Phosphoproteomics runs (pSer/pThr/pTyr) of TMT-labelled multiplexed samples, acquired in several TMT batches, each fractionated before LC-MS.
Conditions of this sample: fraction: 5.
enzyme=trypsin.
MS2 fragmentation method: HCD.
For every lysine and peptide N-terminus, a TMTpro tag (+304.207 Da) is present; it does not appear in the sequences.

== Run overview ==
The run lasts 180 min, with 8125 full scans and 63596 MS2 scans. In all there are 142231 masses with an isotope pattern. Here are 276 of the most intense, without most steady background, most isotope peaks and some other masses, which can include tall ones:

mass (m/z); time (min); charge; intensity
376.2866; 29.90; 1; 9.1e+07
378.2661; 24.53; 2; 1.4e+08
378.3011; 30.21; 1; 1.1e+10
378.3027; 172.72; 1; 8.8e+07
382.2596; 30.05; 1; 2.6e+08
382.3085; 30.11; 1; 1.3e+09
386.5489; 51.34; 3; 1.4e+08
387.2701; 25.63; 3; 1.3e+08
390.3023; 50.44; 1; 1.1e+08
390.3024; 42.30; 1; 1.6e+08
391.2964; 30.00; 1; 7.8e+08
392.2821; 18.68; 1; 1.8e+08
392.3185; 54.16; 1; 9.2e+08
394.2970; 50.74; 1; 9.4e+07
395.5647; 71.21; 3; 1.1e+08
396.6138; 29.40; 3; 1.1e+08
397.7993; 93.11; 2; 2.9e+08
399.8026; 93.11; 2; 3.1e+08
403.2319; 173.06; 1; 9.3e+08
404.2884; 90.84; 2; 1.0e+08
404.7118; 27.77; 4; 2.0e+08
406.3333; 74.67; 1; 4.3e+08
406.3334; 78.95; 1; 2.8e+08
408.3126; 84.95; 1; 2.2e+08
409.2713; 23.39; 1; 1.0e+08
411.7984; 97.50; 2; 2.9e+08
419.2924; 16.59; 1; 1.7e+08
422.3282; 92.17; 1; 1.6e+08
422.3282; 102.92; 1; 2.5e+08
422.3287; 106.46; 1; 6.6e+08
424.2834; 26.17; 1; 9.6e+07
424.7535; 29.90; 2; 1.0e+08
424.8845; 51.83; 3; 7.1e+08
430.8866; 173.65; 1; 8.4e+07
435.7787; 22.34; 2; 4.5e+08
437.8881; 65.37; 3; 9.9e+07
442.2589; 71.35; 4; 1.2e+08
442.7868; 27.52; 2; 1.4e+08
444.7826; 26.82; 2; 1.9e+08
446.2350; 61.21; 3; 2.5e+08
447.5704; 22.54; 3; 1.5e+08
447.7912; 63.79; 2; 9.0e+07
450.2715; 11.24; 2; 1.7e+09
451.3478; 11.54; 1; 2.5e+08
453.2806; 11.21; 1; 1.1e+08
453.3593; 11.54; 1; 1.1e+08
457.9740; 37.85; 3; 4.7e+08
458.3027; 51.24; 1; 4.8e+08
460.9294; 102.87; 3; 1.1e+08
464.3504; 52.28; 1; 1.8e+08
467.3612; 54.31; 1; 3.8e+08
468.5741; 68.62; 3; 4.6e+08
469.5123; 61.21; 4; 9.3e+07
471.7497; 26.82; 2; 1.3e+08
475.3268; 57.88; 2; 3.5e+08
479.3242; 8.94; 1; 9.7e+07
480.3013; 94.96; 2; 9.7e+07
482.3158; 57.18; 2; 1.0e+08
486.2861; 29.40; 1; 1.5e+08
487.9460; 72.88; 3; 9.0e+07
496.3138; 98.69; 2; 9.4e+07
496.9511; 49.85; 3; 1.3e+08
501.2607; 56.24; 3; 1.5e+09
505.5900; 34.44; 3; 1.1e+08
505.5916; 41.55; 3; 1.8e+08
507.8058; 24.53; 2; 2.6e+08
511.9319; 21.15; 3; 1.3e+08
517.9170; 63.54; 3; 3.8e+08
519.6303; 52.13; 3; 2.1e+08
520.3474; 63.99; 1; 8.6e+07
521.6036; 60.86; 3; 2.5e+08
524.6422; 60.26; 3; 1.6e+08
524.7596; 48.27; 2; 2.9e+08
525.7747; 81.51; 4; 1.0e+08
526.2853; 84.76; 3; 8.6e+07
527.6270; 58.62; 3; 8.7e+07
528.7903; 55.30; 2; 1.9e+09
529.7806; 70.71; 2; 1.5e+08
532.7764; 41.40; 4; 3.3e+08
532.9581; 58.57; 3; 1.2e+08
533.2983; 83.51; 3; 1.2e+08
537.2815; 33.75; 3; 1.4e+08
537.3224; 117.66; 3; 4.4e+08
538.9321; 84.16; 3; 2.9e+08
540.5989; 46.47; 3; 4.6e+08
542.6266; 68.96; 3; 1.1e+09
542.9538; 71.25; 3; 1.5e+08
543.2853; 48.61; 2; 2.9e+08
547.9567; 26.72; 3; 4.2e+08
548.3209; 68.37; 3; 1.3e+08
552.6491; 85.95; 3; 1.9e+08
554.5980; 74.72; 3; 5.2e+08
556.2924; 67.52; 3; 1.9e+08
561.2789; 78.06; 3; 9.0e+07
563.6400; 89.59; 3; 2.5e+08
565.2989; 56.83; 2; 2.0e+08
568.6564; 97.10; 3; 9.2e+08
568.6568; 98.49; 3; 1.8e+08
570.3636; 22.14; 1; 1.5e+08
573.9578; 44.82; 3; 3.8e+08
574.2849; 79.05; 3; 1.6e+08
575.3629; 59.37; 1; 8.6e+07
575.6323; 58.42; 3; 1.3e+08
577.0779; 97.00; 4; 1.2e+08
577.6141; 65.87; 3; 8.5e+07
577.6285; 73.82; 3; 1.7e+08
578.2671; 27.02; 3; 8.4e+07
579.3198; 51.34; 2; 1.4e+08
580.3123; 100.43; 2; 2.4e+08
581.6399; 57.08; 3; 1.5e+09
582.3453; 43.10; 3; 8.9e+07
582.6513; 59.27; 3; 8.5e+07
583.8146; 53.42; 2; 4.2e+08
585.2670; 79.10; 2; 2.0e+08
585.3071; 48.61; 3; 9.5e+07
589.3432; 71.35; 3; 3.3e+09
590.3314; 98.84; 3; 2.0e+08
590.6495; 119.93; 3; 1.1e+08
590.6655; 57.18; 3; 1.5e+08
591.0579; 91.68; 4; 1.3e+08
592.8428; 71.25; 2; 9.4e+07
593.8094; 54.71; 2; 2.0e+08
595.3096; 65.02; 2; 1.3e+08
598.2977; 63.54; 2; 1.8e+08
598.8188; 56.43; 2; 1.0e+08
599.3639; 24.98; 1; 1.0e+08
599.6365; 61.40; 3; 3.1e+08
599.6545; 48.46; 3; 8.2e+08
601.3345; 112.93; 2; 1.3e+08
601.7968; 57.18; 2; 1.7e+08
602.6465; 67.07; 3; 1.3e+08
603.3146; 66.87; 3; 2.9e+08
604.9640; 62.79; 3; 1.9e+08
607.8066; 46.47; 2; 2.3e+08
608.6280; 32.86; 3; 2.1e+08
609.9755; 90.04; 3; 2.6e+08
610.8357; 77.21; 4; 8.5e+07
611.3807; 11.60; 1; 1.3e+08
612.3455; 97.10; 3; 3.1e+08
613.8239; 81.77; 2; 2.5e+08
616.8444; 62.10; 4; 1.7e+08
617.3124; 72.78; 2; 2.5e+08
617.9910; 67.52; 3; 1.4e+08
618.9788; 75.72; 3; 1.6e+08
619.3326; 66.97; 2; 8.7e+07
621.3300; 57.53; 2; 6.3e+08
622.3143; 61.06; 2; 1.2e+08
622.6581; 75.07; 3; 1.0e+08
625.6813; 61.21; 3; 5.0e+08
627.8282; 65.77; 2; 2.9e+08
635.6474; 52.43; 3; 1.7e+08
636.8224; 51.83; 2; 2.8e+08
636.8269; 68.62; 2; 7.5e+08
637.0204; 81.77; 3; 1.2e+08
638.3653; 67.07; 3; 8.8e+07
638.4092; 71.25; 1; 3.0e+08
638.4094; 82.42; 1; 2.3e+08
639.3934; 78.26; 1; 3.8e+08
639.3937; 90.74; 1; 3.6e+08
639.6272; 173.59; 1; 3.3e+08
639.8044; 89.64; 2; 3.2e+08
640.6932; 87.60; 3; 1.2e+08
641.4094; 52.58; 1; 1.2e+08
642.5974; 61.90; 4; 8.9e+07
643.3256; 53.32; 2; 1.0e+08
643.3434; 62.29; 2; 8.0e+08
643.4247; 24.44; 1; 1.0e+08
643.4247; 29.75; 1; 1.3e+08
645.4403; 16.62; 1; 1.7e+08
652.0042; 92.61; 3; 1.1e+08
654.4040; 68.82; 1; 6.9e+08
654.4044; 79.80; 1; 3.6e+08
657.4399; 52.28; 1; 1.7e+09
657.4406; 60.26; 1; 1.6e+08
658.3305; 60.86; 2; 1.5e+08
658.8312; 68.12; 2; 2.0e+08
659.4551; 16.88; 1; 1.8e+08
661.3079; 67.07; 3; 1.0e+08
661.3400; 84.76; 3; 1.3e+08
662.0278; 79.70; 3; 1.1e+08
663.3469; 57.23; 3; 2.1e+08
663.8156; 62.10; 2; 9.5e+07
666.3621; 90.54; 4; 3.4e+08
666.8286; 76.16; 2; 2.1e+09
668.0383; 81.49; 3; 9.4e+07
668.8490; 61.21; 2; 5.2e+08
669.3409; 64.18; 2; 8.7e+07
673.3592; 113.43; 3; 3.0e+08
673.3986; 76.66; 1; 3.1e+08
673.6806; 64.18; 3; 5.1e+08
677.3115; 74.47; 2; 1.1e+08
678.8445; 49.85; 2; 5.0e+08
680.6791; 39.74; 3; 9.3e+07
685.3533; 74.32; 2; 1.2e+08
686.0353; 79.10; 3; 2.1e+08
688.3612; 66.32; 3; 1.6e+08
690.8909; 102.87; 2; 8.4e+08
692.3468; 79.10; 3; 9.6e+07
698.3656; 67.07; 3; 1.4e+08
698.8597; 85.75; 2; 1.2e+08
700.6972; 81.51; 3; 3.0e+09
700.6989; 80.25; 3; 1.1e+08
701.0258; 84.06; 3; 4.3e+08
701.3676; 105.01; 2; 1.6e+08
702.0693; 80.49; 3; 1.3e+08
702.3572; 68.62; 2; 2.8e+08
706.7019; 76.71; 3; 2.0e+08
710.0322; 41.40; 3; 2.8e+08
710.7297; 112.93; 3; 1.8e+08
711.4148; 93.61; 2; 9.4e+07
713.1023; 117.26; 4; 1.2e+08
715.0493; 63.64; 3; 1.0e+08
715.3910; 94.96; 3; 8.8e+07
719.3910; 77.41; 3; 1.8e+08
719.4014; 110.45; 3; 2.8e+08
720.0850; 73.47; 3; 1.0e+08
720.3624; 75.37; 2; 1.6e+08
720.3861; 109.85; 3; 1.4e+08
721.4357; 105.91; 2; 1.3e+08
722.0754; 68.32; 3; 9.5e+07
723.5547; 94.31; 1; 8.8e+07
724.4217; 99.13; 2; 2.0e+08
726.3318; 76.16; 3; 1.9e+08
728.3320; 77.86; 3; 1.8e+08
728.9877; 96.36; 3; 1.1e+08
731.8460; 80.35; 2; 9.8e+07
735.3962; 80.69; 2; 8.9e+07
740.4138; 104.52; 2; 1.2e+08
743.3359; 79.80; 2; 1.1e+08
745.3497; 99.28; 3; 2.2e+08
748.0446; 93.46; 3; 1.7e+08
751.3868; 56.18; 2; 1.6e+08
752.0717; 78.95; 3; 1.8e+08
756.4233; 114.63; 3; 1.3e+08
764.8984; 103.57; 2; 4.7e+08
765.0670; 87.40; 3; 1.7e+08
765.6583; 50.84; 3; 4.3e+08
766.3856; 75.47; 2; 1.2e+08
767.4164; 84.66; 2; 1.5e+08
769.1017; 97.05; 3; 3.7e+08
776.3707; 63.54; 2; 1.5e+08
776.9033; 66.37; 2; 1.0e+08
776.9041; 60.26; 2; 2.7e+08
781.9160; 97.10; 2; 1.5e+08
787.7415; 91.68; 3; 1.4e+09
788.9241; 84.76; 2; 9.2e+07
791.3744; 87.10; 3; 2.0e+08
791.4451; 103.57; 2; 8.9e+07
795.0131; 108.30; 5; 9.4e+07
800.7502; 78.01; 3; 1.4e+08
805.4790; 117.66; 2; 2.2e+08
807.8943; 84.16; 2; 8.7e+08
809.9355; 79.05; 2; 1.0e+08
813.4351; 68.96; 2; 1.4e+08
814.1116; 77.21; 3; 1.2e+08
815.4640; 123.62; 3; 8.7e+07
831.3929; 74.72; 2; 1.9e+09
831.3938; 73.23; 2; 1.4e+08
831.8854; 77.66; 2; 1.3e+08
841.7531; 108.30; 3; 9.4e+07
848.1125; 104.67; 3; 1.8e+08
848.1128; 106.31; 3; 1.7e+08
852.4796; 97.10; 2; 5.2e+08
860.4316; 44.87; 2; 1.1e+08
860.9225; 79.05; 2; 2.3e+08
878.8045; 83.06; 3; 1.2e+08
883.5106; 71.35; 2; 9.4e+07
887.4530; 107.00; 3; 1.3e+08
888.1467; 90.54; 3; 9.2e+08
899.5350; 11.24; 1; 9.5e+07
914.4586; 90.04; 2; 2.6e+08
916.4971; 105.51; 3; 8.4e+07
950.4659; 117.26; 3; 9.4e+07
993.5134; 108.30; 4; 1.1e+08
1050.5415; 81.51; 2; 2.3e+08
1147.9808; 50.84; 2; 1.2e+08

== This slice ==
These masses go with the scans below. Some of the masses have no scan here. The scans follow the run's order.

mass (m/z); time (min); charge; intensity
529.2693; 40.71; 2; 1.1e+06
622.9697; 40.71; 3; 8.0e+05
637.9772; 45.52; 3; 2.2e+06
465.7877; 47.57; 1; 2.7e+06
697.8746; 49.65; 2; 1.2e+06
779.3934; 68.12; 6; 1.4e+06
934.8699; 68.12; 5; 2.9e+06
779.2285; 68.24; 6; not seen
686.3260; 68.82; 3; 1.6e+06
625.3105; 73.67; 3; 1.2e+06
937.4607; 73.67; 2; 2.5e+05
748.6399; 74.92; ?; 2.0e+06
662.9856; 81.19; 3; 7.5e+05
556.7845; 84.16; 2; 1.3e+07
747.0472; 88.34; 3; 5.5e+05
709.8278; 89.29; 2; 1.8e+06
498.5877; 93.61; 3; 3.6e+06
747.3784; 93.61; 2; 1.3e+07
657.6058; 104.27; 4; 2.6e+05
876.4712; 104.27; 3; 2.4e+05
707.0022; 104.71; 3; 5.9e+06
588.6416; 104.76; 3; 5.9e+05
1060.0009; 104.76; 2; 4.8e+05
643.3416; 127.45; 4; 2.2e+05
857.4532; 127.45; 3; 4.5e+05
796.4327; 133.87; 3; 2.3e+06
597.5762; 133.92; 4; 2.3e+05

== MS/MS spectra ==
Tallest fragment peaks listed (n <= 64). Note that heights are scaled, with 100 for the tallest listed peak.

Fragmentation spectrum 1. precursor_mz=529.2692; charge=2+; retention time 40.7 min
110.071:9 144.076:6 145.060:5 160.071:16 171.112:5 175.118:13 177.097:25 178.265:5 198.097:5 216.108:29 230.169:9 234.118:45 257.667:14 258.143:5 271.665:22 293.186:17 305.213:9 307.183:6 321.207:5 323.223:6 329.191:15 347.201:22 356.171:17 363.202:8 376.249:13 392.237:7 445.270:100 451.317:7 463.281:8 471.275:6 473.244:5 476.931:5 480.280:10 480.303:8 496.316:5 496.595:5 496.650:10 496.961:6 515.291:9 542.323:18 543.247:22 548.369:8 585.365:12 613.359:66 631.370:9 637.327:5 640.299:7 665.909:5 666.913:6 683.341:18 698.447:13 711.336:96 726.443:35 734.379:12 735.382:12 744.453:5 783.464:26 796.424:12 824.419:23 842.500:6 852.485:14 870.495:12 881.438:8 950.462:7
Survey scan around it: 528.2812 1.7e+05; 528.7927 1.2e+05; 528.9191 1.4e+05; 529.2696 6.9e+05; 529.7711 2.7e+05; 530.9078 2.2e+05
Ion assignments:
| m/z | ion |
|---|---|
| 175.12 | y1 |
| 305.21 | whole tag |
| 329.19 | y3-H2O |
| 347.20 | y3 |
| 376.25 | b1 |
| 445.27 | b2-H3PO4 |
| 480.28 | prec-H3PO4^2 |
| 515.29 | y5 |
| 542.32 | b3-H3PO4 |
| 543.25 | b2 |
| 613.36 | b4-H3PO4 |
| 640.30 | b3 |
| 683.34 | a4 |
| 711.34 | b4 |
Shortlist:
1. AS(ph)PAATR | 85%
2. AS(ph)VSPGR | 5%

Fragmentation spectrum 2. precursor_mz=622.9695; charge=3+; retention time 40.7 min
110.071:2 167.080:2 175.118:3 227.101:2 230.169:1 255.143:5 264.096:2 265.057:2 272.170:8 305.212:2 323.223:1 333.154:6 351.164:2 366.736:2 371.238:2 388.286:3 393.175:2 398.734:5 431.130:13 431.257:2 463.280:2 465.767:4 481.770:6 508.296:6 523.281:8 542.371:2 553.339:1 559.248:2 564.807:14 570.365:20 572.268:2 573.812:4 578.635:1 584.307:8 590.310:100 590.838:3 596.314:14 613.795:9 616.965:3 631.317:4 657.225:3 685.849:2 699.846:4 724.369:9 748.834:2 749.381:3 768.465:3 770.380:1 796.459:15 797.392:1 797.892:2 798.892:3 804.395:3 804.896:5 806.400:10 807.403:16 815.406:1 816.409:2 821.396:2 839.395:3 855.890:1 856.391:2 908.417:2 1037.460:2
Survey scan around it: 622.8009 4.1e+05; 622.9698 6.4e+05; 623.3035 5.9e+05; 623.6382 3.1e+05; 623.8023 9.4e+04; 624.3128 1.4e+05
Ion assignments:
| m/z | ion |
|---|---|
| 110.07 | Imm-H |
| 175.12 | y1 |
| 255.14 | y2-NH3 |
| 272.17 | y2 |
| 305.21 | whole tag |
| 366.74 | b4^2 |
| 371.24 | y3 |
| 431.26 | b5^2 |
| 463.28 | b2 |
| 465.77 | b6-H3PO4^2 |
| 508.30 | y4 |
| 523.28 | b7-H3PO4^2 |
| 572.27 | b7^2 |
| 590.31 | prec-H3PO4^3 |
| 616.97 | prec-H2O^3 |
| 631.32 | b9-H3PO4^2 |
| 699.85 | b10-H3PO4^2 |
| 724.37 | y6 |
| 748.83 | b10^2 |
| 749.38 | b11-H3PO4^2 |
| 839.40 | y7 |
| 908.42 | y8-H3PO4 |
| 1037.46 | y9-H3PO4 |
Shortlist:
1. GTLRES(ph)DSEHVPR | 99%

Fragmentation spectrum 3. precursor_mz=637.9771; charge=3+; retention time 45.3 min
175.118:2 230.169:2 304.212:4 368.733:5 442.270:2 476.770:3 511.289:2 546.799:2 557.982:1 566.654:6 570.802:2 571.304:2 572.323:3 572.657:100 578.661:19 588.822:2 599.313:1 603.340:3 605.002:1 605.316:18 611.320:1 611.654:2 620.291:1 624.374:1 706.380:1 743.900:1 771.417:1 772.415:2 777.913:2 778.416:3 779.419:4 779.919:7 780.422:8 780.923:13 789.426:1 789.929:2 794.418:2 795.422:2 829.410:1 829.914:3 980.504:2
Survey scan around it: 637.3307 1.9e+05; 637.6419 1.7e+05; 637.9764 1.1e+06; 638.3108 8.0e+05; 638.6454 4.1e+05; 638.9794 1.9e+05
Ion assignments:
| m/z | ion |
|---|---|
| 175.12 | y1 |
| 304.21 | y2^2 |
| 368.73 | y3^2 |
| 442.27 | b1 |
| 476.77 | y5^2 |
| 511.29 | b2-H3PO4 |
| 546.80 | y7-H3PO4^2 |
| 603.34 | y8-H3PO4^2 |
| 605.32 | prec-H3PO4^3 |
| 624.37 | b3-H3PO4 |
Shortlist:
1. HS(ph)LAS(ph)TDEKR | 85%
2. HS(ph)LAST(ph)DEKR | 5%

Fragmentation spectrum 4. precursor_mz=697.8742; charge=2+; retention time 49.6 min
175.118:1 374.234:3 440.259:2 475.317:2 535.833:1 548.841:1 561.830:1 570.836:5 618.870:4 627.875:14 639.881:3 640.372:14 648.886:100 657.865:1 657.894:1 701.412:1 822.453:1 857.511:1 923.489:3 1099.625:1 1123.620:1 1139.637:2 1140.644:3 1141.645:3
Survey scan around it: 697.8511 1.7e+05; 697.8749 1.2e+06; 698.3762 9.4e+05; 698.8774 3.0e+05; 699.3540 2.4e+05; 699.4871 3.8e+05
Ion assignments:
| m/z | ion |
|---|---|
| 175.12 | y1 |
| 440.26 | y4-H3PO4 |
| 475.32 | b2 |
| 561.83 | b8-H3PO4^2 |
| 648.89 | prec-H3PO4^2 |
| 701.41 | b4 |
| 822.45 | y7-H3PO4 |
| 857.51 | b5 |
Shortlist:
1. GLPERPVS(ph)R | 65%
2. anything else | 35%

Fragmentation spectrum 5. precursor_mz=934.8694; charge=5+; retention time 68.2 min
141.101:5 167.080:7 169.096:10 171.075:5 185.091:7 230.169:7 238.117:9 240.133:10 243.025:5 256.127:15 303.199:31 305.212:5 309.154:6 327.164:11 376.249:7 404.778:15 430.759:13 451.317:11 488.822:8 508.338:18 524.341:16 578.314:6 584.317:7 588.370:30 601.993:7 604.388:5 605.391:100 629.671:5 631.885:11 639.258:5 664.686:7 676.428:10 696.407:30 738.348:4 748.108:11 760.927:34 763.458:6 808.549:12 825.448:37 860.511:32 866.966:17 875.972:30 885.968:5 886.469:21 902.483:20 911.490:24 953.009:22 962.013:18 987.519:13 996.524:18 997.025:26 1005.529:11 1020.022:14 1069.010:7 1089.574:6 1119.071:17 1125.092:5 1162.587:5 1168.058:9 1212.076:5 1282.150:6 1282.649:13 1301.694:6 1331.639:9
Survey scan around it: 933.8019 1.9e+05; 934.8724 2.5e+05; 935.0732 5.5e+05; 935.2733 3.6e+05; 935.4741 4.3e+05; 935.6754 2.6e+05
Ion assignments:
| m/z | ion |
|---|---|
| 141.10 | internal PA-CO |
| 167.08 | internal SP-H2O |
| 169.10 | internal PA |
| 185.09 | internal SP |
| 238.12 | internal SPA-H2O |
| 240.13 | internal PAA |
| 256.13 | internal SPA |
| 303.20 | y3^2 |
| 305.21 | whole tag |
| 309.15 | internal TPQ-H2O |
| 327.16 | internal TPQ |
| 376.25 | b1 |
| 404.78 | b2^2 |
| 430.76 | y6^2 |
| 451.32 | y1 |
| 488.82 | b4^2 |
| 508.34 | y2 |
| 524.34 | b5^2 |
| 588.37 | b6^2 |
| 605.39 | y3 |
| 631.89 | b7^2 |
| 676.43 | y4 |
| 696.41 | b8^2 |
| 760.93 | b9^2 |
| 763.46 | y5 |
| 808.55 | b2 |
| 825.45 | b10^2 |
| 860.51 | y6 |
| 866.97 | b11-H2O^2 |
| 875.97 | b11^2 |
| 902.48 | b12-H2O^2 |
| 911.49 | b12^2 |
| 953.01 | b13-H2O^2 |
| 962.01 | b13^2 |
| 996.52 | b14-H2O^2 |
| 997.03 | b14-NH3^2 |
| 1005.53 | b14^2 |
| 1020.02 | y17-H3PO4^2 |
| 1069.01 | y17^2 |
| 1089.57 | b16^2 |
| 1119.07 | y19-H3PO4^2 |
| 1125.09 | b17^2 |
| 1162.59 | y20-H3PO4^2 |
| 1168.06 | y19^2 |
| 1282.15 | y23-H3PO4^2 |
| 1282.65 | y23-H3PO4^2+i |
| 1301.69 | y10 |
Shortlist:
1. AKPAAQSEEETATSPAASPTPQSAERS(ph)PSQEPSAPGK | 75%
2. AKPAAQSEEETATSPAASPTPQS(ph)AERSPSQEPSAPGK | 15%

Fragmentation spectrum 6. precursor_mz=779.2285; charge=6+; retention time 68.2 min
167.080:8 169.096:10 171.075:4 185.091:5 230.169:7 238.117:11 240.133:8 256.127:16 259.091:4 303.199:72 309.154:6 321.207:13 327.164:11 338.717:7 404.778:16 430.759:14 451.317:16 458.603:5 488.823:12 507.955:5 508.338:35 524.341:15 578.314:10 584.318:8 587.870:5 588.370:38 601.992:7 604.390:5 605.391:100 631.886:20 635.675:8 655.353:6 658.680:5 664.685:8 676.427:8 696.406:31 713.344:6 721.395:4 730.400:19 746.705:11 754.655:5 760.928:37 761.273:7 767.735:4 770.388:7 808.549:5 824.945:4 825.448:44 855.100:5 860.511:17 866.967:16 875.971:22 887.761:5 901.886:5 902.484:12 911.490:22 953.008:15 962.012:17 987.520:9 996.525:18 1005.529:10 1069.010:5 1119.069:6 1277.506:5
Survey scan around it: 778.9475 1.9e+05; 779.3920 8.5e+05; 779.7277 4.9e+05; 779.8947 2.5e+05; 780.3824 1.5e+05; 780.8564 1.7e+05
Ion assignments:
| m/z | ion |
|---|---|
| 167.08 | internal SP-H2O |
| 169.10 | internal PA |
| 185.09 | internal SP |
| 238.12 | internal SPA-H2O |
| 240.13 | internal PAA |
| 256.13 | internal SPA |
| 259.09 | internal EE |
| 303.20 | y3^2 |
| 309.15 | internal TPQ-H2O |
| 327.16 | internal TPQ |
| 338.72 | y4^2 |
| 404.78 | b2^2 |
| 430.76 | y6^2 |
| 451.32 | y1 |
| 488.82 | b4^2 |
| 508.34 | y2 |
| 524.34 | b5^2 |
| 588.37 | b6^2 |
| 605.39 | y3 |
| 631.89 | b7^2 |
| 676.43 | y4 |
| 696.41 | b8^2 |
| 760.93 | b9^2 |
| 808.55 | b2 |
| 825.45 | b10^2 |
| 860.51 | y6 |
| 866.97 | b11-H2O^2 |
| 875.97 | b11^2 |
| 887.76 | y23^3 |
| 902.48 | b12-H2O^2 |
| 911.49 | b12^2 |
| 953.01 | b13-H2O^2 |
| 962.01 | b13^2 |
| 996.53 | b14-H2O^2 |
| 1005.53 | b14^2 |
| 1069.01 | y17^2 |
| 1119.07 | y19-H3PO4^2 |
Shortlist:
1. AKPAAQSEEETATSPAASPTPQSAERS(ph)PSQEPSAPGK | 45%
2. AKPAAQSEEETATSPAASPTPQSAERSPS(ph)QEPSAPGK | 15%
3. AKPAAQSEEETATSPAASPTPQS(ph)AERSPSQEPSAPGK | 10%
4. AKPAAQSEEETATSPAASPT(ph)PQSAERSPSQEPSAPGK | 5%
5. anything else | 25%

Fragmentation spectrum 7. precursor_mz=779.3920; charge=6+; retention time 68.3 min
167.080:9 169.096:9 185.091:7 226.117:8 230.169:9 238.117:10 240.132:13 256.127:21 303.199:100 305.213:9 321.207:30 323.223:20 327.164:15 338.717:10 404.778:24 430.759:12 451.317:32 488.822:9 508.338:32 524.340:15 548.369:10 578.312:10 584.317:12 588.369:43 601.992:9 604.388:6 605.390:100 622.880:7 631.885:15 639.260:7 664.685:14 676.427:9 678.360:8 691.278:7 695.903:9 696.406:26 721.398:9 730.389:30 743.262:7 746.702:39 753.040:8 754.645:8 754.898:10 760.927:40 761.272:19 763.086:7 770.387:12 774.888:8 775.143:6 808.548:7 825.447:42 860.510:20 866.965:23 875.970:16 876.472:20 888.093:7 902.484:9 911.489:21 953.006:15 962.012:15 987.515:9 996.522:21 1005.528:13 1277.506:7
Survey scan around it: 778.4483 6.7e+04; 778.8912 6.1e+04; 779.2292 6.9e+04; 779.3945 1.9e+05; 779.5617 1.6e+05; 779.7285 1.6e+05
Ion assignments:
| m/z | ion |
|---|---|
| 167.08 | internal SP-H2O |
| 169.10 | internal PA |
| 185.09 | internal SP |
| 226.12 | internal PQ |
| 238.12 | internal SPA-H2O |
| 240.13 | internal PAA |
| 256.13 | internal SPA |
| 303.20 | y3^2 |
| 305.21 | whole tag |
| 327.16 | internal TPQ |
| 338.72 | y4^2 |
| 404.78 | b2^2 |
| 430.76 | y6^2 |
| 451.32 | y1 |
| 488.82 | b4^2 |
| 508.34 | y2 |
| 524.34 | b5^2 |
| 588.37 | b6^2 |
| 605.39 | y3 |
| 622.88 | b7-H2O^2 |
| 631.89 | b7^2 |
| 676.43 | y4 |
| 696.41 | b8^2 |
| 760.93 | b9^2 |
| 808.55 | b2 |
| 825.45 | b10^2 |
| 860.51 | y6 |
| 866.97 | b11-H2O^2 |
| 875.97 | b11^2 |
| 876.47 | b11^2+i |
| 902.48 | b12-H2O^2 |
| 911.49 | b12^2 |
| 953.01 | b13-H2O^2 |
| 962.01 | b13^2 |
| 996.52 | b14-H2O^2 |
| 1005.53 | b14^2 |
Shortlist:
1. AKPAAQSEEETATSPAAS(ph)PTPQSAERSPSQEPSAPGK via the M+1 peak | 25%
2. AKPAAQSEEETATSPAASPTPQSAERS(ph)PSQEPSAPGK via the M+1 peak | 25%
3. AKPAAQSEEETATSPAASPT(ph)PQSAERSPSQEPSAPGK via the M+1 peak | 10%
4. AKPAAQSEEETATS(ph)PAASPTPQSAERSPSQEPSAPGK via the M+1 peak | 10%
5. anything else | 30%

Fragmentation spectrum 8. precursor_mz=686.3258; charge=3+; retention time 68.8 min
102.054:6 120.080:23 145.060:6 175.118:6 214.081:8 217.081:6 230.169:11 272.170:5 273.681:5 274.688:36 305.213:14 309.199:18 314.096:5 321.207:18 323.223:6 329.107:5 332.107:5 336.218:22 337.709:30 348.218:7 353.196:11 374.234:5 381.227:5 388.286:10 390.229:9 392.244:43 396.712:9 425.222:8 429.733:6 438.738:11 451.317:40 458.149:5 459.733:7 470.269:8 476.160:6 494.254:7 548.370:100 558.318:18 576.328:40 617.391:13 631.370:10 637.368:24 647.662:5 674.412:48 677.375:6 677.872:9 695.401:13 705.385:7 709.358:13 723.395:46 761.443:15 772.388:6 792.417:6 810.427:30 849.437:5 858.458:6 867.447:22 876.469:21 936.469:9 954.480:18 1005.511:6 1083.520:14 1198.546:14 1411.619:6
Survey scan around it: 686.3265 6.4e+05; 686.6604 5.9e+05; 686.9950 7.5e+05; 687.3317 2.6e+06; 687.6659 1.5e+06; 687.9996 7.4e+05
Ion assignments:
| m/z | ion |
|---|---|
| 102.05 | Imm-E |
| 120.08 | Imm-F |
| 145.06 | internal SG |
| 217.08 | internal SE |
| 274.69 | y2^2 |
| 305.21 | whole tag |
| 309.20 | y3-H3PO4^2 |
| 314.10 | internal SED-H2O |
| 332.11 | internal SED |
| 337.71 | y4-H3PO4^2 |
| 381.23 | y5-H3PO4^2 |
| 392.24 | b1 |
| 438.74 | y6-H3PO4^2 |
| 451.32 | y1 |
| 548.37 | y2 |
| 558.32 | b3-H2O |
| 576.33 | b3 |
| 617.39 | y3-H3PO4 |
| 674.41 | y4-H3PO4 |
| 695.40 | a4 |
| 705.39 | b4-H2O |
| 723.40 | b4 |
| 761.44 | y5-H3PO4 |
| 772.39 | y4 |
| 792.42 | b5-H2O |
| 810.43 | b5 |
| 849.44 | b6-H2O |
| 867.45 | b6 |
| 876.47 | y6-H3PO4 |
| 936.47 | b7-H2O |
| 954.48 | b7 |
| 1005.51 | y7-H3PO4 |
| 1083.52 | b8 |
| 1198.55 | b9 |
| 1411.62 | b12-H3PO4 |
Shortlist:
1. SPSFSGSEDSGS(ph)PK | 99%

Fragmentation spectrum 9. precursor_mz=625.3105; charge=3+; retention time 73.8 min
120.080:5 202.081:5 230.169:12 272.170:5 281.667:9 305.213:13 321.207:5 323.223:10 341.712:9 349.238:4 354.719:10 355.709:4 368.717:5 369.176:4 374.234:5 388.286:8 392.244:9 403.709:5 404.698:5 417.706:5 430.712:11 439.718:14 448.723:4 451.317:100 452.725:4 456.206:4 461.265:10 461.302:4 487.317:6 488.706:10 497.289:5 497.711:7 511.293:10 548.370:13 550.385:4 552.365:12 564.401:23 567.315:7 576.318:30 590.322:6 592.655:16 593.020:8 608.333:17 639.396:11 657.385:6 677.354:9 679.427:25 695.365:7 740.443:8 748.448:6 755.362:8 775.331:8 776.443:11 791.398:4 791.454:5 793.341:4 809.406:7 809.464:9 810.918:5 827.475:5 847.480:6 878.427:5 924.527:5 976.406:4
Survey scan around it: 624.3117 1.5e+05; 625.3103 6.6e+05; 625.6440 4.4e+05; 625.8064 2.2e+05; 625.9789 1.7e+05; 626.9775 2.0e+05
Ion assignments:
| m/z | ion |
|---|---|
| 305.21 | whole tag |
| 392.24 | b1 |
| 451.32 | y1 |
| 487.32 | b2-H2O |
| 511.29 | y7^2 |
| 552.37 | y2 |
| 592.66 | prec-H3PO4^3 |
| 639.40 | y3 |
| 740.44 | y4 |
| 755.36 | b4-H3PO4 |
| 809.46 | y5-H2O |
| 827.48 | y5 |
| 924.53 | y6 |
Shortlist:
1. SIT(ph)S(ph)PPSTSTK | 85%
2. S(ph)ITS(ph)PPSTSTK | 10%

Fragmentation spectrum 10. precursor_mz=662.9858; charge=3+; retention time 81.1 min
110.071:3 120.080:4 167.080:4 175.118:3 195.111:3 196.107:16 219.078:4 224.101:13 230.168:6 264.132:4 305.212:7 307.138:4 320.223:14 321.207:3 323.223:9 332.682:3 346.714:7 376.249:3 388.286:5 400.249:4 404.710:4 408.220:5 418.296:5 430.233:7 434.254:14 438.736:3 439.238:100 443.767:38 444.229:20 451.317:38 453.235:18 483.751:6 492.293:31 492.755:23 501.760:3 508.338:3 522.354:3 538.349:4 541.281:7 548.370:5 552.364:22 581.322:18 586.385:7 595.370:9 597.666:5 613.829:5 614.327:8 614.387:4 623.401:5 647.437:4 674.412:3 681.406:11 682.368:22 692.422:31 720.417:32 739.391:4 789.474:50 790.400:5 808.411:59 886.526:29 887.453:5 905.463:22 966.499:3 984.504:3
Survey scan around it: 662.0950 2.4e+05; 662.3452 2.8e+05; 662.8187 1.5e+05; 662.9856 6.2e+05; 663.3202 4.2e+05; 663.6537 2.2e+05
Ion assignments:
| m/z | ion |
|---|---|
| 120.08 | Imm-F |
| 195.11 | internal PP |
| 305.21 | whole tag |
| 346.71 | y4-H3PO4^2 |
| 434.25 | b1 |
| 443.77 | y6-H3PO4^2 |
| 444.23 | y5^2 |
| 451.32 | y1 |
| 483.75 | y6-H2O^2 |
| 492.29 | y7-H3PO4^2 |
| 492.76 | y6^2 |
| 541.28 | y7^2 |
| 552.36 | y2 |
| 581.32 | b2 |
| 623.40 | y3 |
| 682.37 | b3 |
| 692.42 | y4-H3PO4 |
| 739.39 | b4 |
| 789.47 | y5-H3PO4 |
| 790.40 | y4 |
| 808.41 | b5-H3PO4 |
| 886.53 | y6-H3PO4 |
| 887.45 | y5 |
| 905.46 | b6-H3PO4 |
| 966.50 | y6-H2O |
| 984.50 | y6 |
Shortlist:
1. EFTGS(ph)PPPS(ph)ATK | 99%

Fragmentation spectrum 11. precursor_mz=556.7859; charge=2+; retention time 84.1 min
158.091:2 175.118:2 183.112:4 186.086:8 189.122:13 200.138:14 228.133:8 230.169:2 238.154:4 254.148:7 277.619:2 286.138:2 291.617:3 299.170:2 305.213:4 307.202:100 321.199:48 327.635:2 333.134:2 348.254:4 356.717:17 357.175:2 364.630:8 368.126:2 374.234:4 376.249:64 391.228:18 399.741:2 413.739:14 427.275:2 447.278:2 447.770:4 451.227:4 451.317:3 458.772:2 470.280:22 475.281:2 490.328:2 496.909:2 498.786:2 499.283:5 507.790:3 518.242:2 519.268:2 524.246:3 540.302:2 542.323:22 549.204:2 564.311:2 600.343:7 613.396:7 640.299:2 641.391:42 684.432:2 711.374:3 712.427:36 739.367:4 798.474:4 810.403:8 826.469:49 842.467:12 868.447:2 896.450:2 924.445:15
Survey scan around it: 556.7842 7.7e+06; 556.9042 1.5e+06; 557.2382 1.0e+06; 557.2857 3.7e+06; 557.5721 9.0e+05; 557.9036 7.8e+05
Ion assignments:
| m/z | ion |
|---|---|
| 158.09 | internal AN-CO |
| 186.09 | internal AN |
| 189.12 | y2 |
| 200.14 | internal NI-CO |
| 228.13 | internal NI |
| 286.14 | y3-NH3 |
| 299.17 | internal ANI |
| 305.21 | whole tag |
| 348.25 | a1 |
| 357.18 | y4-NH3 |
| 376.25 | b1 |
| 507.79 | prec-H3PO4^2 |
| 542.32 | b3-H3PO4 |
| 549.20 | internal PS(ph)VAN |
| 640.30 | b3 |
| 641.39 | b4-H3PO4 |
| 711.37 | a4 |
| 712.43 | b5-H3PO4 |
| 739.37 | b4 |
| 810.40 | b5 |
| 826.47 | b6-H3PO4 |
| 896.45 | a6 |
| 924.45 | b6 |
Shortlist:
1. APS(ph)VANIG | 99%

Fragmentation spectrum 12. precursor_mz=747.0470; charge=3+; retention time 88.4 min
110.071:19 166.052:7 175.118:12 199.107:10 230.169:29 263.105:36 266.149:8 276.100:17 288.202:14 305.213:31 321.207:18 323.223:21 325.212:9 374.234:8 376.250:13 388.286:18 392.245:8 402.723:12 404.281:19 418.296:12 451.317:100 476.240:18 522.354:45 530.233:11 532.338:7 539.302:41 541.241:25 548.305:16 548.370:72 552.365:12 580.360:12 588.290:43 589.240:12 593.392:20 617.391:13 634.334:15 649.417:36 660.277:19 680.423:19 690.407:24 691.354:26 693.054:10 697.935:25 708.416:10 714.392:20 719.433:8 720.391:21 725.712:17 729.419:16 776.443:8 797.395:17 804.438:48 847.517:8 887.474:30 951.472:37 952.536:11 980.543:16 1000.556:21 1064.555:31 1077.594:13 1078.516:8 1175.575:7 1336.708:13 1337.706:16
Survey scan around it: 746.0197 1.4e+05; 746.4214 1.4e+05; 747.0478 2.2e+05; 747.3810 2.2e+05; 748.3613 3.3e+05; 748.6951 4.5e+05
Ion assignments:
| m/z | ion |
|---|---|
| 110.07 | Imm-H |
| 305.21 | whole tag |
| 376.25 | b1 |
| 451.32 | y1 |
| 539.30 | y7-H3PO4^2 |
| 548.37 | y2 |
| 588.29 | y7^2 |
| 617.39 | y3-H3PO4 |
| 634.33 | b3 |
| 691.35 | b4 |
| 714.39 | prec-H3PO4^3 |
| 725.71 | prec-CH4SO^3 |
| 776.44 | a5 |
| 797.40 | b12-H3PO4^2 |
| 804.44 | b5 |
| 887.47 | b6-CH4SO |
| 951.47 | b6 |
| 980.54 | y6-H3PO4 |
| 1000.56 | b7-CH4SO |
| 1064.56 | b7 |
| 1077.59 | y7-H3PO4 |
| 1078.52 | y6 |
| 1175.58 | y7 |
| 1337.71 | y9-H3PO4 |
Shortlist:
1. AEEGLM(ox)LPPHES(ph)PK | 99%

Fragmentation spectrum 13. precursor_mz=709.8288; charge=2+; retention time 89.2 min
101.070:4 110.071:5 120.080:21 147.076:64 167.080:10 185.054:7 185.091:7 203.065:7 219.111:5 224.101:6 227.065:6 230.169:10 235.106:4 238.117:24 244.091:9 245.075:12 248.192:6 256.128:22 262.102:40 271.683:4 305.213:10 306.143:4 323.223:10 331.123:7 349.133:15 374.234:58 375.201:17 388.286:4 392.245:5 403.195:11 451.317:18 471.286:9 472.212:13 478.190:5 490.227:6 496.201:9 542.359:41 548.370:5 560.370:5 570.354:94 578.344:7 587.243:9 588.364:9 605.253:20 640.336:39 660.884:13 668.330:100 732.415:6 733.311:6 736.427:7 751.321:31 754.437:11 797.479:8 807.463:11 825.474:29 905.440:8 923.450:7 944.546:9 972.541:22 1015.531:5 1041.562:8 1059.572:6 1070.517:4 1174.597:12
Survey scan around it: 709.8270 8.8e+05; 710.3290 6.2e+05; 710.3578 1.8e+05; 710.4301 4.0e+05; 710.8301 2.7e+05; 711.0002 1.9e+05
Ion assignments:
| m/z | ion |
|---|---|
| 101.07 | Imm-Q |
| 120.08 | Imm-F |
| 147.08 | y1 |
| 167.08 | internal PS-H2O |
| 185.05 | internal SD-H2O |
| 185.09 | internal PS |
| 203.07 | internal SD |
| 219.11 | internal AF |
| 235.11 | internal FS |
| 238.12 | internal PSA-H2O |
| 244.09 | y2-H2O |
| 245.08 | y2-NH3 |
| 256.13 | internal PSA |
| 262.10 | y2 |
| 305.21 | whole tag |
| 306.14 | internal SAF |
| 331.12 | y3-H2O |
| 349.13 | y3 |
| 403.20 | internal PSAF |
| 471.29 | b2-H3PO4 |
| 472.21 | b1 |
| 478.19 | y4-H2O |
| 490.23 | internal PSAFS |
| 496.20 | y4 |
| 570.35 | b3-H3PO4 |
| 605.25 | internal PSAFSD |
| 640.34 | a3 |
| 668.33 | b3 |
| 733.31 | y7-H2O |
| 751.32 | y7 |
| 754.44 | b5-H3PO4 |
| 825.47 | b6-H3PO4 |
| 905.44 | b6-H2O |
| 923.45 | b6 |
| 972.54 | b7-H3PO4 |
| 1059.57 | b8-H3PO4 |
| 1070.52 | b7 |
| 1174.60 | b9-H3PO4 |
Shortlist:
1. S(ph)PVPSAFSDQ | 99%

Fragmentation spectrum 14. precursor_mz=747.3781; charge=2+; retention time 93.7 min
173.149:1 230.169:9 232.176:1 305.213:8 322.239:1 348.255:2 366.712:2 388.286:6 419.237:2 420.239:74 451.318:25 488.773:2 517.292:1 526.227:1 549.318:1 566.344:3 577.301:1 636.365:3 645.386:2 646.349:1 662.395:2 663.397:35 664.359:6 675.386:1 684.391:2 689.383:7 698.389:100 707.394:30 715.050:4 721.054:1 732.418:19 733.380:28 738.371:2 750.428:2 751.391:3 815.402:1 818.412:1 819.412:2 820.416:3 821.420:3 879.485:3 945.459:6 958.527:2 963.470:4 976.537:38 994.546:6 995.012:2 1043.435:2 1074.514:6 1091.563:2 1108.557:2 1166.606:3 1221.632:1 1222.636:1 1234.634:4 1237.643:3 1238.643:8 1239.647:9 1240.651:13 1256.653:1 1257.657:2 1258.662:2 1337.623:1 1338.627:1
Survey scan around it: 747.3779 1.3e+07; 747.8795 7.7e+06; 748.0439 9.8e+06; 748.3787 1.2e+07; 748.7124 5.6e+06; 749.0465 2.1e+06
Ion assignments:
| m/z | ion |
|---|---|
| 305.21 | whole tag |
| 366.71 | y4-H3PO4^2 |
| 420.24 | b1 |
| 451.32 | y1 |
| 488.77 | y6-H3PO4^2 |
| 517.29 | b2 |
| 549.32 | y2-NH3 |
| 566.34 | y2 |
| 636.37 | a3 |
| 645.39 | y3-H2O |
| 646.35 | b3-H2O |
| 663.40 | y3 |
| 664.36 | b3 |
| 698.39 | prec-H3PO4^2 |
| 732.42 | y4-H3PO4 |
| 733.38 | b4-H3PO4 |
| 738.37 | prec-H2O^2 |
| 879.49 | y5-H3PO4 |
| 945.46 | b6-H3PO4 |
| 976.54 | y6-H3PO4 |
| 1043.44 | b6 |
| 1074.51 | y6 |
Shortlist:
1. DPFS(ph)PDK | 99%

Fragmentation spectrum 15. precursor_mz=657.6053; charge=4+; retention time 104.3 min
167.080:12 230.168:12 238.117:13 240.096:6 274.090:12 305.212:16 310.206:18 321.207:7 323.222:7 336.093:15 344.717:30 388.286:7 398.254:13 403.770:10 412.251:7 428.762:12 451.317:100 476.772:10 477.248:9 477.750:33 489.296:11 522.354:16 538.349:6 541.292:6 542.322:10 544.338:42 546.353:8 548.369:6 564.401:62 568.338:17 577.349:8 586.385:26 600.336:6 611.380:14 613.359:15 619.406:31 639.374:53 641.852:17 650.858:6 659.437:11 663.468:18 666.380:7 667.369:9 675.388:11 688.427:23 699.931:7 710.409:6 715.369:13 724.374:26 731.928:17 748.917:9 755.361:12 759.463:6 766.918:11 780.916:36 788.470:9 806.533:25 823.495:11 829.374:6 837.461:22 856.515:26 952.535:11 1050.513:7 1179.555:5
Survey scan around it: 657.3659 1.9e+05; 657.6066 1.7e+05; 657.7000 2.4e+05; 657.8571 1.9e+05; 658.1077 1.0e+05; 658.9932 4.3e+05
Ion assignments:
| m/z | ion |
|---|---|
| 305.21 | whole tag |
| 310.21 | y3^2 |
| 336.09 | internal PAS(ph) |
| 344.72 | y4-H3PO4^2 |
| 403.77 | b2-H3PO4^2 |
| 428.76 | y6-H3PO4^2 |
| 451.32 | y1 |
| 477.75 | y6^2 |
| 522.35 | y2 |
| 541.29 | b4-NH3^2 |
| 600.34 | b5^2 |
| 619.41 | y3 |
| 641.85 | b6-H2O^2 |
| 650.86 | b6^2 |
| 675.39 | b7-H3PO4^2 |
| 688.43 | y4-H3PO4 |
| 715.37 | b7-H2O^2 |
| 724.37 | b7^2 |
| 731.93 | b8-H3PO4^2 |
| 759.46 | y5-H3PO4 |
| 780.92 | b8^2 |
| 788.47 | b9-H3PO4^2 |
| 806.53 | b2-H3PO4 |
| 837.46 | b9^2 |
| 856.52 | y6-H3PO4 |
Shortlist:
1. KS(ph)PPTTM(ox)LLPAS(ph)PAK | 98%

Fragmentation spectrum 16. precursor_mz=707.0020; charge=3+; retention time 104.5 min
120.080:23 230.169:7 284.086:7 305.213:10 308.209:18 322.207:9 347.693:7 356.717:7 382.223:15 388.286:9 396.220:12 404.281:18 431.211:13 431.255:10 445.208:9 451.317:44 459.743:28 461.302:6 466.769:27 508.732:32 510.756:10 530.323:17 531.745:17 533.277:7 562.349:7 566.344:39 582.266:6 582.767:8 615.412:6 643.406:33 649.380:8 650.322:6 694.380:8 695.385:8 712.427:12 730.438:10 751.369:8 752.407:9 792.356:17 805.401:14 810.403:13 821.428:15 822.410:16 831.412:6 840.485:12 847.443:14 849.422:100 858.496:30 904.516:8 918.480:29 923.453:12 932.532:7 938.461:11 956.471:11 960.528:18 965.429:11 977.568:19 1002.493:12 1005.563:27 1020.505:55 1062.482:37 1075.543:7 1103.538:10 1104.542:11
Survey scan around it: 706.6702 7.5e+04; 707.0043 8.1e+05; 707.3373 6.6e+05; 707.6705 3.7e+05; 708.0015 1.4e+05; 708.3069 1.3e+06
Ion assignments:
| m/z | ion |
|---|---|
| 120.08 | Imm-F |
| 305.21 | whole tag |
| 404.28 | b1 |
| 451.32 | y1 |
| 459.74 | y6-H3PO4^2 |
| 461.30 | b2 |
| 508.73 | y6^2 |
| 530.32 | b3-H3PO4 |
| 533.28 | y7-H3PO4^2 |
| 566.34 | y2 |
| 582.27 | y7^2 |
| 582.77 | y7^2+i |
| 643.41 | b4-H3PO4 |
| 695.39 | y3 |
| 730.44 | b5-H3PO4 |
| 752.41 | y4 |
| 810.40 | b5-H2O |
| 821.43 | y5-H3PO4 |
| 858.50 | b6-H3PO4 |
| 918.48 | y6-H3PO4 |
| 938.46 | b6-H2O |
| 956.47 | b6 |
| 1005.56 | b7-H3PO4 |
| 1075.54 | a7 |
| 1103.54 | b7 |
| 1104.54 | b7+i |
Shortlist:
1. VGS(ph)LSQFPS(ph)GEDK | 99%

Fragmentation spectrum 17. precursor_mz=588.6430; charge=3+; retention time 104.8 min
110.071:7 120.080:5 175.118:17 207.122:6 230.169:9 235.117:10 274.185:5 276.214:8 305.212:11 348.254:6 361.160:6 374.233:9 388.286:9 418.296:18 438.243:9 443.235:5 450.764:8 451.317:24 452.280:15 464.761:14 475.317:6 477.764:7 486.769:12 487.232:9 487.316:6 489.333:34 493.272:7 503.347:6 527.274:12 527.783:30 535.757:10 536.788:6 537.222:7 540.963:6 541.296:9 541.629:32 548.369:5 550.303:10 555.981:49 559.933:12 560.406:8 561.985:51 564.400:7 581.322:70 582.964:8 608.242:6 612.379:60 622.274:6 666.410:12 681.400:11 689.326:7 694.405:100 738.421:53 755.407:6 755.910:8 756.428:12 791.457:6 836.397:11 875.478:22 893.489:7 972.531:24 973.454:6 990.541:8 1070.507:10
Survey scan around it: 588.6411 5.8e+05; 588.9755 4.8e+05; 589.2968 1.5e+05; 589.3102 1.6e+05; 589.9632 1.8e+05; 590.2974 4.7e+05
Ion assignments:
| m/z | ion |
|---|---|
| 110.07 | Imm-H |
| 120.08 | Imm-F |
| 175.12 | y1 |
| 207.12 | internal PH-CO |
| 235.12 | internal PH |
| 274.19 | y2 |
| 305.21 | whole tag |
| 438.24 | y8-H3PO4^2 |
| 452.28 | b1 |
| 464.76 | b5^2 |
| 486.77 | y9-H3PO4^2 |
| 487.23 | y8^2 |
| 493.27 | b6^2 |
| 527.78 | b7-H3PO4^2 |
| 535.76 | y9^2 |
| 555.98 | prec-H3PO4^3 |
| 581.32 | b2 |
| 582.96 | prec-NH3^3 |
| 612.38 | y5 |
| 666.41 | a3 |
| 681.40 | y6-H3PO4 |
| 689.33 | b9^2 |
| 694.41 | b3 |
| 738.42 | y7-H3PO4 |
| 791.46 | b4 |
| 836.40 | y7 |
| 875.48 | y8-H3PO4 |
| 972.53 | y9-H3PO4 |
| 973.45 | y8 |
| 1070.51 | y9 |
Shortlist:
1. FELPHGS(ph)PQLVR | 99%

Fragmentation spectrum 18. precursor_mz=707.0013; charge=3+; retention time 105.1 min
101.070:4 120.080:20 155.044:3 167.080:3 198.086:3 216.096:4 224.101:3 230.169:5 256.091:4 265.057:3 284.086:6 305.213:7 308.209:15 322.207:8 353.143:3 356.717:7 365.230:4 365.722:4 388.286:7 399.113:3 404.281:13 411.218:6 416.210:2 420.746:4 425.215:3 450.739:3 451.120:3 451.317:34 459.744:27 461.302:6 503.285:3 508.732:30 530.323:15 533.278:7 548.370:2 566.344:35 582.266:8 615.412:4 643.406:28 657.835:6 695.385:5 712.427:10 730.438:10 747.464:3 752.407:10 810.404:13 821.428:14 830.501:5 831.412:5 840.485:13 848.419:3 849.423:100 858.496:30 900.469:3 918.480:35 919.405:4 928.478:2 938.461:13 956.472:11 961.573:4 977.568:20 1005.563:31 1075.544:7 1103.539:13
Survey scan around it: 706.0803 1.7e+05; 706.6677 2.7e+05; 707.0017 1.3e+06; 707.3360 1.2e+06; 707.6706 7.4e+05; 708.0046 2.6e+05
The same precursor as scan 16. The peaks in common include scan 16's b6, b7, y1, y2, y3, y4, y6^2 and y7^2.
Ion assignments:
| m/z | ion |
|---|---|
| 101.07 | Imm-Q |
| 120.08 | Imm-F |
| 198.09 | internal SQ-H2O |
| 216.10 | internal SQ |
| 265.06 | internal PS(ph) |
| 305.21 | whole tag |
| 404.28 | b1 |
| 411.22 | y5-H3PO4^2 |
| 451.12 | internal PS(ph)GE |
| 451.32 | y1 |
| 459.74 | y6-H3PO4^2 |
| 461.30 | b2 |
| 508.73 | y6^2 |
| 530.32 | b3-H3PO4 |
| 533.28 | y7-H3PO4^2 |
| 566.34 | y2 |
| 582.27 | y7^2 |
| 643.41 | b4-H3PO4 |
| 695.39 | y3 |
| 730.44 | b5-H3PO4 |
| 752.41 | y4 |
| 810.40 | b5-H2O |
| 821.43 | y5-H3PO4 |
| 858.50 | b6-H3PO4 |
| 918.48 | y6-H3PO4 |
| 919.41 | y5 |
| 928.48 | a6 |
| 938.46 | b6-H2O |
| 956.47 | b6 |
| 1005.56 | b7-H3PO4 |
| 1075.54 | a7 |
| 1103.54 | b7 |
Shortlist:
1. VGS(ph)LSQFPS(ph)GEDK | 99%

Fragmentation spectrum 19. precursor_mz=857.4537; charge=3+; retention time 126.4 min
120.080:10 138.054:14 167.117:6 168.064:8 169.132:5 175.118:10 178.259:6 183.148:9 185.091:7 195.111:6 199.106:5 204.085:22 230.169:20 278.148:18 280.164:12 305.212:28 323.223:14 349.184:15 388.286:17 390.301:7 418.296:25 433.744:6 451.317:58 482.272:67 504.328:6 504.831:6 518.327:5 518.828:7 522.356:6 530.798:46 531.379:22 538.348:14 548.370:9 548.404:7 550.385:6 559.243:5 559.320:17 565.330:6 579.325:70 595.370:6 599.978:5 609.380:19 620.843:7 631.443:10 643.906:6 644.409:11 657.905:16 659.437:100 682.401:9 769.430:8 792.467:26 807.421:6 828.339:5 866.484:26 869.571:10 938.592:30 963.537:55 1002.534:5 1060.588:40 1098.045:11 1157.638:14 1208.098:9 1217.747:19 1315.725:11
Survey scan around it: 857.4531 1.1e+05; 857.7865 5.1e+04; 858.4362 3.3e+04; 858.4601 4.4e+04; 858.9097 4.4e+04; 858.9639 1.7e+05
Ion assignments:
| m/z | ion |
|---|---|
| 167.12 | internal PP-CO |
| 185.09 | internal PS |
| 195.11 | internal PP |
| 305.21 | whole tag |
| 390.30 | a1 |
| 418.30 | b1 |
| 433.74 | y6^2 |
| 451.32 | y1 |
| 482.27 | y7^2 |
| 530.80 | y8^2 |
| 531.38 | b2 |
| 538.35 | y2 |
| 579.33 | y9^2 |
| 595.37 | y3 |
| 620.84 | y10-H3PO4^2 |
| 631.44 | a3 |
| 659.44 | b3 |
| 682.40 | y4 |
| 769.43 | y5 |
| 866.48 | y6 |
| 869.57 | b5 |
| 938.59 | b6-H3PO4 |
| 963.54 | y7 |
| 1060.59 | y8 |
| 1157.64 | y9 |
| 1315.73 | b9-H3PO4 |
Shortlist:
1. LLQPLS(ph)PVT(ph)PPPPSSGSK | 98%

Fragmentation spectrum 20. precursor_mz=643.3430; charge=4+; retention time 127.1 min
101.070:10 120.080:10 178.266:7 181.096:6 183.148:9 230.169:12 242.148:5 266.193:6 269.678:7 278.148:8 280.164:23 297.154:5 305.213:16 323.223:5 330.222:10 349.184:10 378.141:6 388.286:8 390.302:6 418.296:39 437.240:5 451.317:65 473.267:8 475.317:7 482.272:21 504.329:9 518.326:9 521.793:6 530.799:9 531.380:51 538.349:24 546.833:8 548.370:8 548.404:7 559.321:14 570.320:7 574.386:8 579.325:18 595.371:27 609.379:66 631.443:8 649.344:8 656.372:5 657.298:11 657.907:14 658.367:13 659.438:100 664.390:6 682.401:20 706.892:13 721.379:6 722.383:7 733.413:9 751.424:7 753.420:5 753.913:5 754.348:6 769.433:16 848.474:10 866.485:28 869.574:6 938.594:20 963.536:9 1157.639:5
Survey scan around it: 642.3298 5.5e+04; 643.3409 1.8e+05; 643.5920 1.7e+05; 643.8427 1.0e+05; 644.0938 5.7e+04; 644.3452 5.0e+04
Same neutral mass as scan 19, at another charge. Recurring here: that scan's y4, y5, y6, y7, y7^2, y8^2, y9 and y9^2.
Ion assignments:
| m/z | ion |
|---|---|
| 101.07 | Imm-Q |
| 242.15 | internal LQ |
| 269.68 | y2^2 |
| 305.21 | whole tag |
| 378.14 | internal PLS(ph) |
| 390.30 | a1 |
| 418.30 | b1 |
| 451.32 | y1 |
| 473.27 | y7-H2O^2 |
| 482.27 | y7^2 |
| 521.79 | y8-H2O^2 |
| 530.80 | y8^2 |
| 531.38 | b2 |
| 538.35 | y2 |
| 570.32 | y9-H2O^2 |
| 579.33 | y9^2 |
| 595.37 | y3 |
| 631.44 | a3 |
| 659.44 | b3 |
| 664.39 | y4-H2O |
| 682.40 | y4 |
| 751.42 | y5-H2O |
| 769.43 | y5 |
| 848.47 | y6-H2O |
| 866.49 | y6 |
| 869.57 | b5 |
| 938.59 | b6-H3PO4 |
| 963.54 | y7 |
| 1157.64 | y9 |
Shortlist:
1. LLQPLS(ph)PVT(ph)PPPPSSGSK | 98%

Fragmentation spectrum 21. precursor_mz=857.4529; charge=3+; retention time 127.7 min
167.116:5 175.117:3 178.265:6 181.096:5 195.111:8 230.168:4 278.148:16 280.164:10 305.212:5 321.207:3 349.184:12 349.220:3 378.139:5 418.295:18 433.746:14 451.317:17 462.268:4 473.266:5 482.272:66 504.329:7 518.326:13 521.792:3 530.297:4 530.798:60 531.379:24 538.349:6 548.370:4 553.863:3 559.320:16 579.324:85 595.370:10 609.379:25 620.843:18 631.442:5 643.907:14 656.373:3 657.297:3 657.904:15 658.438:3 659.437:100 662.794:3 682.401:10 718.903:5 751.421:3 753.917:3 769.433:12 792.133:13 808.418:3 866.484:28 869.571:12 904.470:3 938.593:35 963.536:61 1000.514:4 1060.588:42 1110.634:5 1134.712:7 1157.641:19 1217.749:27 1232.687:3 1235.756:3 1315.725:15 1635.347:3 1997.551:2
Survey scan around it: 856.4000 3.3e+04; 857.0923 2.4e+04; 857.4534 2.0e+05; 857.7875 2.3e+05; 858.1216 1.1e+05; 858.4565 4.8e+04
The same precursor as scan 19. Shared peaks include that scan's y6, y6^2, y7, y7^2, y8, y8^2, y9 and y9^2.
Ion assignments:
| m/z | ion |
|---|---|
| 167.12 | internal PP-CO |
| 195.11 | internal PP |
| 305.21 | whole tag |
| 378.14 | internal PLS(ph) |
| 418.30 | b1 |
| 433.75 | y6^2 |
| 451.32 | y1 |
| 473.27 | y7-H2O^2 |
| 482.27 | y7^2 |
| 521.79 | y8-H2O^2 |
| 530.80 | y8^2 |
| 531.38 | b2 |
| 538.35 | y2 |
| 579.32 | y9^2 |
| 595.37 | y3 |
| 620.84 | y10-H3PO4^2 |
| 631.44 | a3 |
| 659.44 | b3 |
| 682.40 | y4 |
| 718.90 | y12-H3PO4^2 |
| 751.42 | y5-H2O |
| 769.43 | y5 |
| 866.48 | y6 |
| 869.57 | b5 |
| 938.59 | b6-H3PO4 |
| 963.54 | y7 |
| 1060.59 | y8 |
| 1134.71 | b8-H3PO4 |
| 1157.64 | y9 |
| 1232.69 | b8 |
| 1315.73 | b9-H3PO4 |
Shortlist:
1. LLQPLS(ph)PVT(ph)PPPPSSGSK | 99%

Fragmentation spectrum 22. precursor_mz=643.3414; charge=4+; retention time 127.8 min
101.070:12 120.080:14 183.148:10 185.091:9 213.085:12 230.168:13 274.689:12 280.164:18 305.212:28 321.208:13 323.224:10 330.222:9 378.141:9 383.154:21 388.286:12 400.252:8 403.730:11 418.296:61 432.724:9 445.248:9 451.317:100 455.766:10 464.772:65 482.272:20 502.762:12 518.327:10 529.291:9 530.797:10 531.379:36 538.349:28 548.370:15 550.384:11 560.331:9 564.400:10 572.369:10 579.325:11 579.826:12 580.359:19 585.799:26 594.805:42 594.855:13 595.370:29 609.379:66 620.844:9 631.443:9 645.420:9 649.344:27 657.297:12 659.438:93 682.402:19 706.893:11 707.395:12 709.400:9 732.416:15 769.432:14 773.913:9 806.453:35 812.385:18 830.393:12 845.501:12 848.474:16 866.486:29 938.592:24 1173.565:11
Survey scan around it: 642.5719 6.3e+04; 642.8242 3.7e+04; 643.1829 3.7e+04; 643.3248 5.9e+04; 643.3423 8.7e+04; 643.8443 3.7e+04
Same neutral mass as scan 21, in a different charge state and at about the same time. Shared peaks include scan 21's y2, y3, y4, y5, y6, y7^2, y8^2 and y9^2.
Ion assignments:
| m/z | ion |
|---|---|
| 101.07 | Imm-Q |
| 305.21 | whole tag |
| 378.14 | internal PLS(ph) |
| 418.30 | b1 |
| 451.32 | y1 |
| 482.27 | y7^2 |
| 530.80 | y8^2 |
| 531.38 | b2 |
| 538.35 | y2 |
| 579.33 | y9^2 |
| 579.83 | y9^2+i |
| 595.37 | y3 |
| 620.84 | y10-H3PO4^2 |
| 631.44 | a3 |
| 659.44 | b3 |
| 682.40 | y4 |
| 769.43 | y5 |
| 848.47 | y6-H2O |
| 866.49 | y6 |
| 938.59 | b6-H3PO4 |
Shortlist:
1. LLQPLS(ph)PVT(ph)PPPPSSGSK | 95%

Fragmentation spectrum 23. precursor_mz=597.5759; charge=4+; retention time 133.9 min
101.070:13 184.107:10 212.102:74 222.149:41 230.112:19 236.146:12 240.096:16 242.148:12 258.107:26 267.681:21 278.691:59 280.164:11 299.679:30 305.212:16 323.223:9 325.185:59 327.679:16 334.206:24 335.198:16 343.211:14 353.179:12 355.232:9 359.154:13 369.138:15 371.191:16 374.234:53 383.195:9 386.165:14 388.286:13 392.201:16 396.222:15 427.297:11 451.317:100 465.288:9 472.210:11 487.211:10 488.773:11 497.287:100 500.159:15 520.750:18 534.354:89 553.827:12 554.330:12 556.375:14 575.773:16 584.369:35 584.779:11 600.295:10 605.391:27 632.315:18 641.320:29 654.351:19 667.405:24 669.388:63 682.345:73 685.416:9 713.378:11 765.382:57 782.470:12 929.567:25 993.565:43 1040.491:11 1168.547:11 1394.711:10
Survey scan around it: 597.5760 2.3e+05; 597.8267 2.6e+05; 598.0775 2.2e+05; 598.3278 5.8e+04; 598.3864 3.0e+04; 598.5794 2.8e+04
Ion assignments:
| m/z | ion |
|---|---|
| 101.07 | Imm-Q |
| 267.68 | y2-CH4SO^2 |
| 299.68 | y2^2 |
| 305.21 | whole tag |
| 325.19 | internal IPN |
| 335.20 | y3^2 |
| 353.18 | internal EQL-H2O |
| 355.23 | internal QLI |
| 359.15 | internal TQE |
| 371.19 | internal EQL |
| 386.17 | internal QEQ |
| 396.22 | internal PNLA |
| 451.32 | y1 |
| 465.29 | y6-CH4SO^2 |
| 472.21 | b1 |
| 487.21 | internal TQEQ |
| 488.77 | y6-NH3^2 |
| 497.29 | y6^2 |
| 534.35 | y2-CH4SO |
| 553.83 | y7^2 |
| 554.33 | y7^2+i |
| 584.37 | b3-H3PO4 |
| 605.39 | y3-CH4SO |
| 654.35 | a3 |
| 669.39 | y3 |
| 682.35 | b3 |
| 685.42 | b4-H3PO4 |
| 765.38 | b4-H2O |
| 782.47 | y4 |
| 929.57 | y6-CH4SO |
| 993.57 | y6 |
| 1040.49 | b6 |
| 1168.55 | b7 |
| 1394.71 | b9 |
Shortlist:
1. S(ph)PLTQEQLIPNLAM(ox)K | 99%

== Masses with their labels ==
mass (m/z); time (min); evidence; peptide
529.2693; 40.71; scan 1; AS(ph)PAATR
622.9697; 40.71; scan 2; GTLRES(ph)DSEHVPR
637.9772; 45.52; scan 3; HS(ph)LAS(ph)TDEKR (site uncertain)
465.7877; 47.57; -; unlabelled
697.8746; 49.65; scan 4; GLPERPVS(ph)R (uncertain)
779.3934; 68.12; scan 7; AKPAAQSEEETATSPAAS(ph)PTPQSAERSPSQEPSAPGK via the M+1 peak (only a guess)
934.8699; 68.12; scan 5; AKPAAQSEEETATSPAASPTPQSAERS(ph)PSQEPSAPGK (site uncertain)
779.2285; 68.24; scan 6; AKPAAQSEEETATSPAASPTPQSAERS(ph)PSQEPSAPGK (only a guess)
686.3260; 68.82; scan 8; SPSFSGSEDSGS(ph)PK
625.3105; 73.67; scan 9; SIT(ph)S(ph)PPSTSTK (site uncertain)
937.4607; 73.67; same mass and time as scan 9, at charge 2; SIT(ph)S(ph)PPSTSTK (site uncertain)
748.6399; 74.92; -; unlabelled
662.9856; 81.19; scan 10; EFTGS(ph)PPPS(ph)ATK
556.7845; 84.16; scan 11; APS(ph)VANIG
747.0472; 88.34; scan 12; AEEGLM(ox)LPPHES(ph)PK
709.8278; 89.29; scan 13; S(ph)PVPSAFSDQ
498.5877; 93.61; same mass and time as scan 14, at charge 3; DPFS(ph)PDK
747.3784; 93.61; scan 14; DPFS(ph)PDK
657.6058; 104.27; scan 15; KS(ph)PPTTM(ox)LLPAS(ph)PAK
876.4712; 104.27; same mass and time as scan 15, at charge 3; KS(ph)PPTTM(ox)LLPAS(ph)PAK
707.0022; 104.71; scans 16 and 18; VGS(ph)LSQFPS(ph)GEDK
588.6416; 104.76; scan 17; FELPHGS(ph)PQLVR
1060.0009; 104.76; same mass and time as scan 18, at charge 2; VGS(ph)LSQFPS(ph)GEDK
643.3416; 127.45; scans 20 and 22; LLQPLS(ph)PVT(ph)PPPPSSGSK
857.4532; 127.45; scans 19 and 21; LLQPLS(ph)PVT(ph)PPPPSSGSK
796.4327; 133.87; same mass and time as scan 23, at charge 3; S(ph)PLTQEQLIPNLAM(ox)K
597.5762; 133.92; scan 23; S(ph)PLTQEQLIPNLAM(ox)K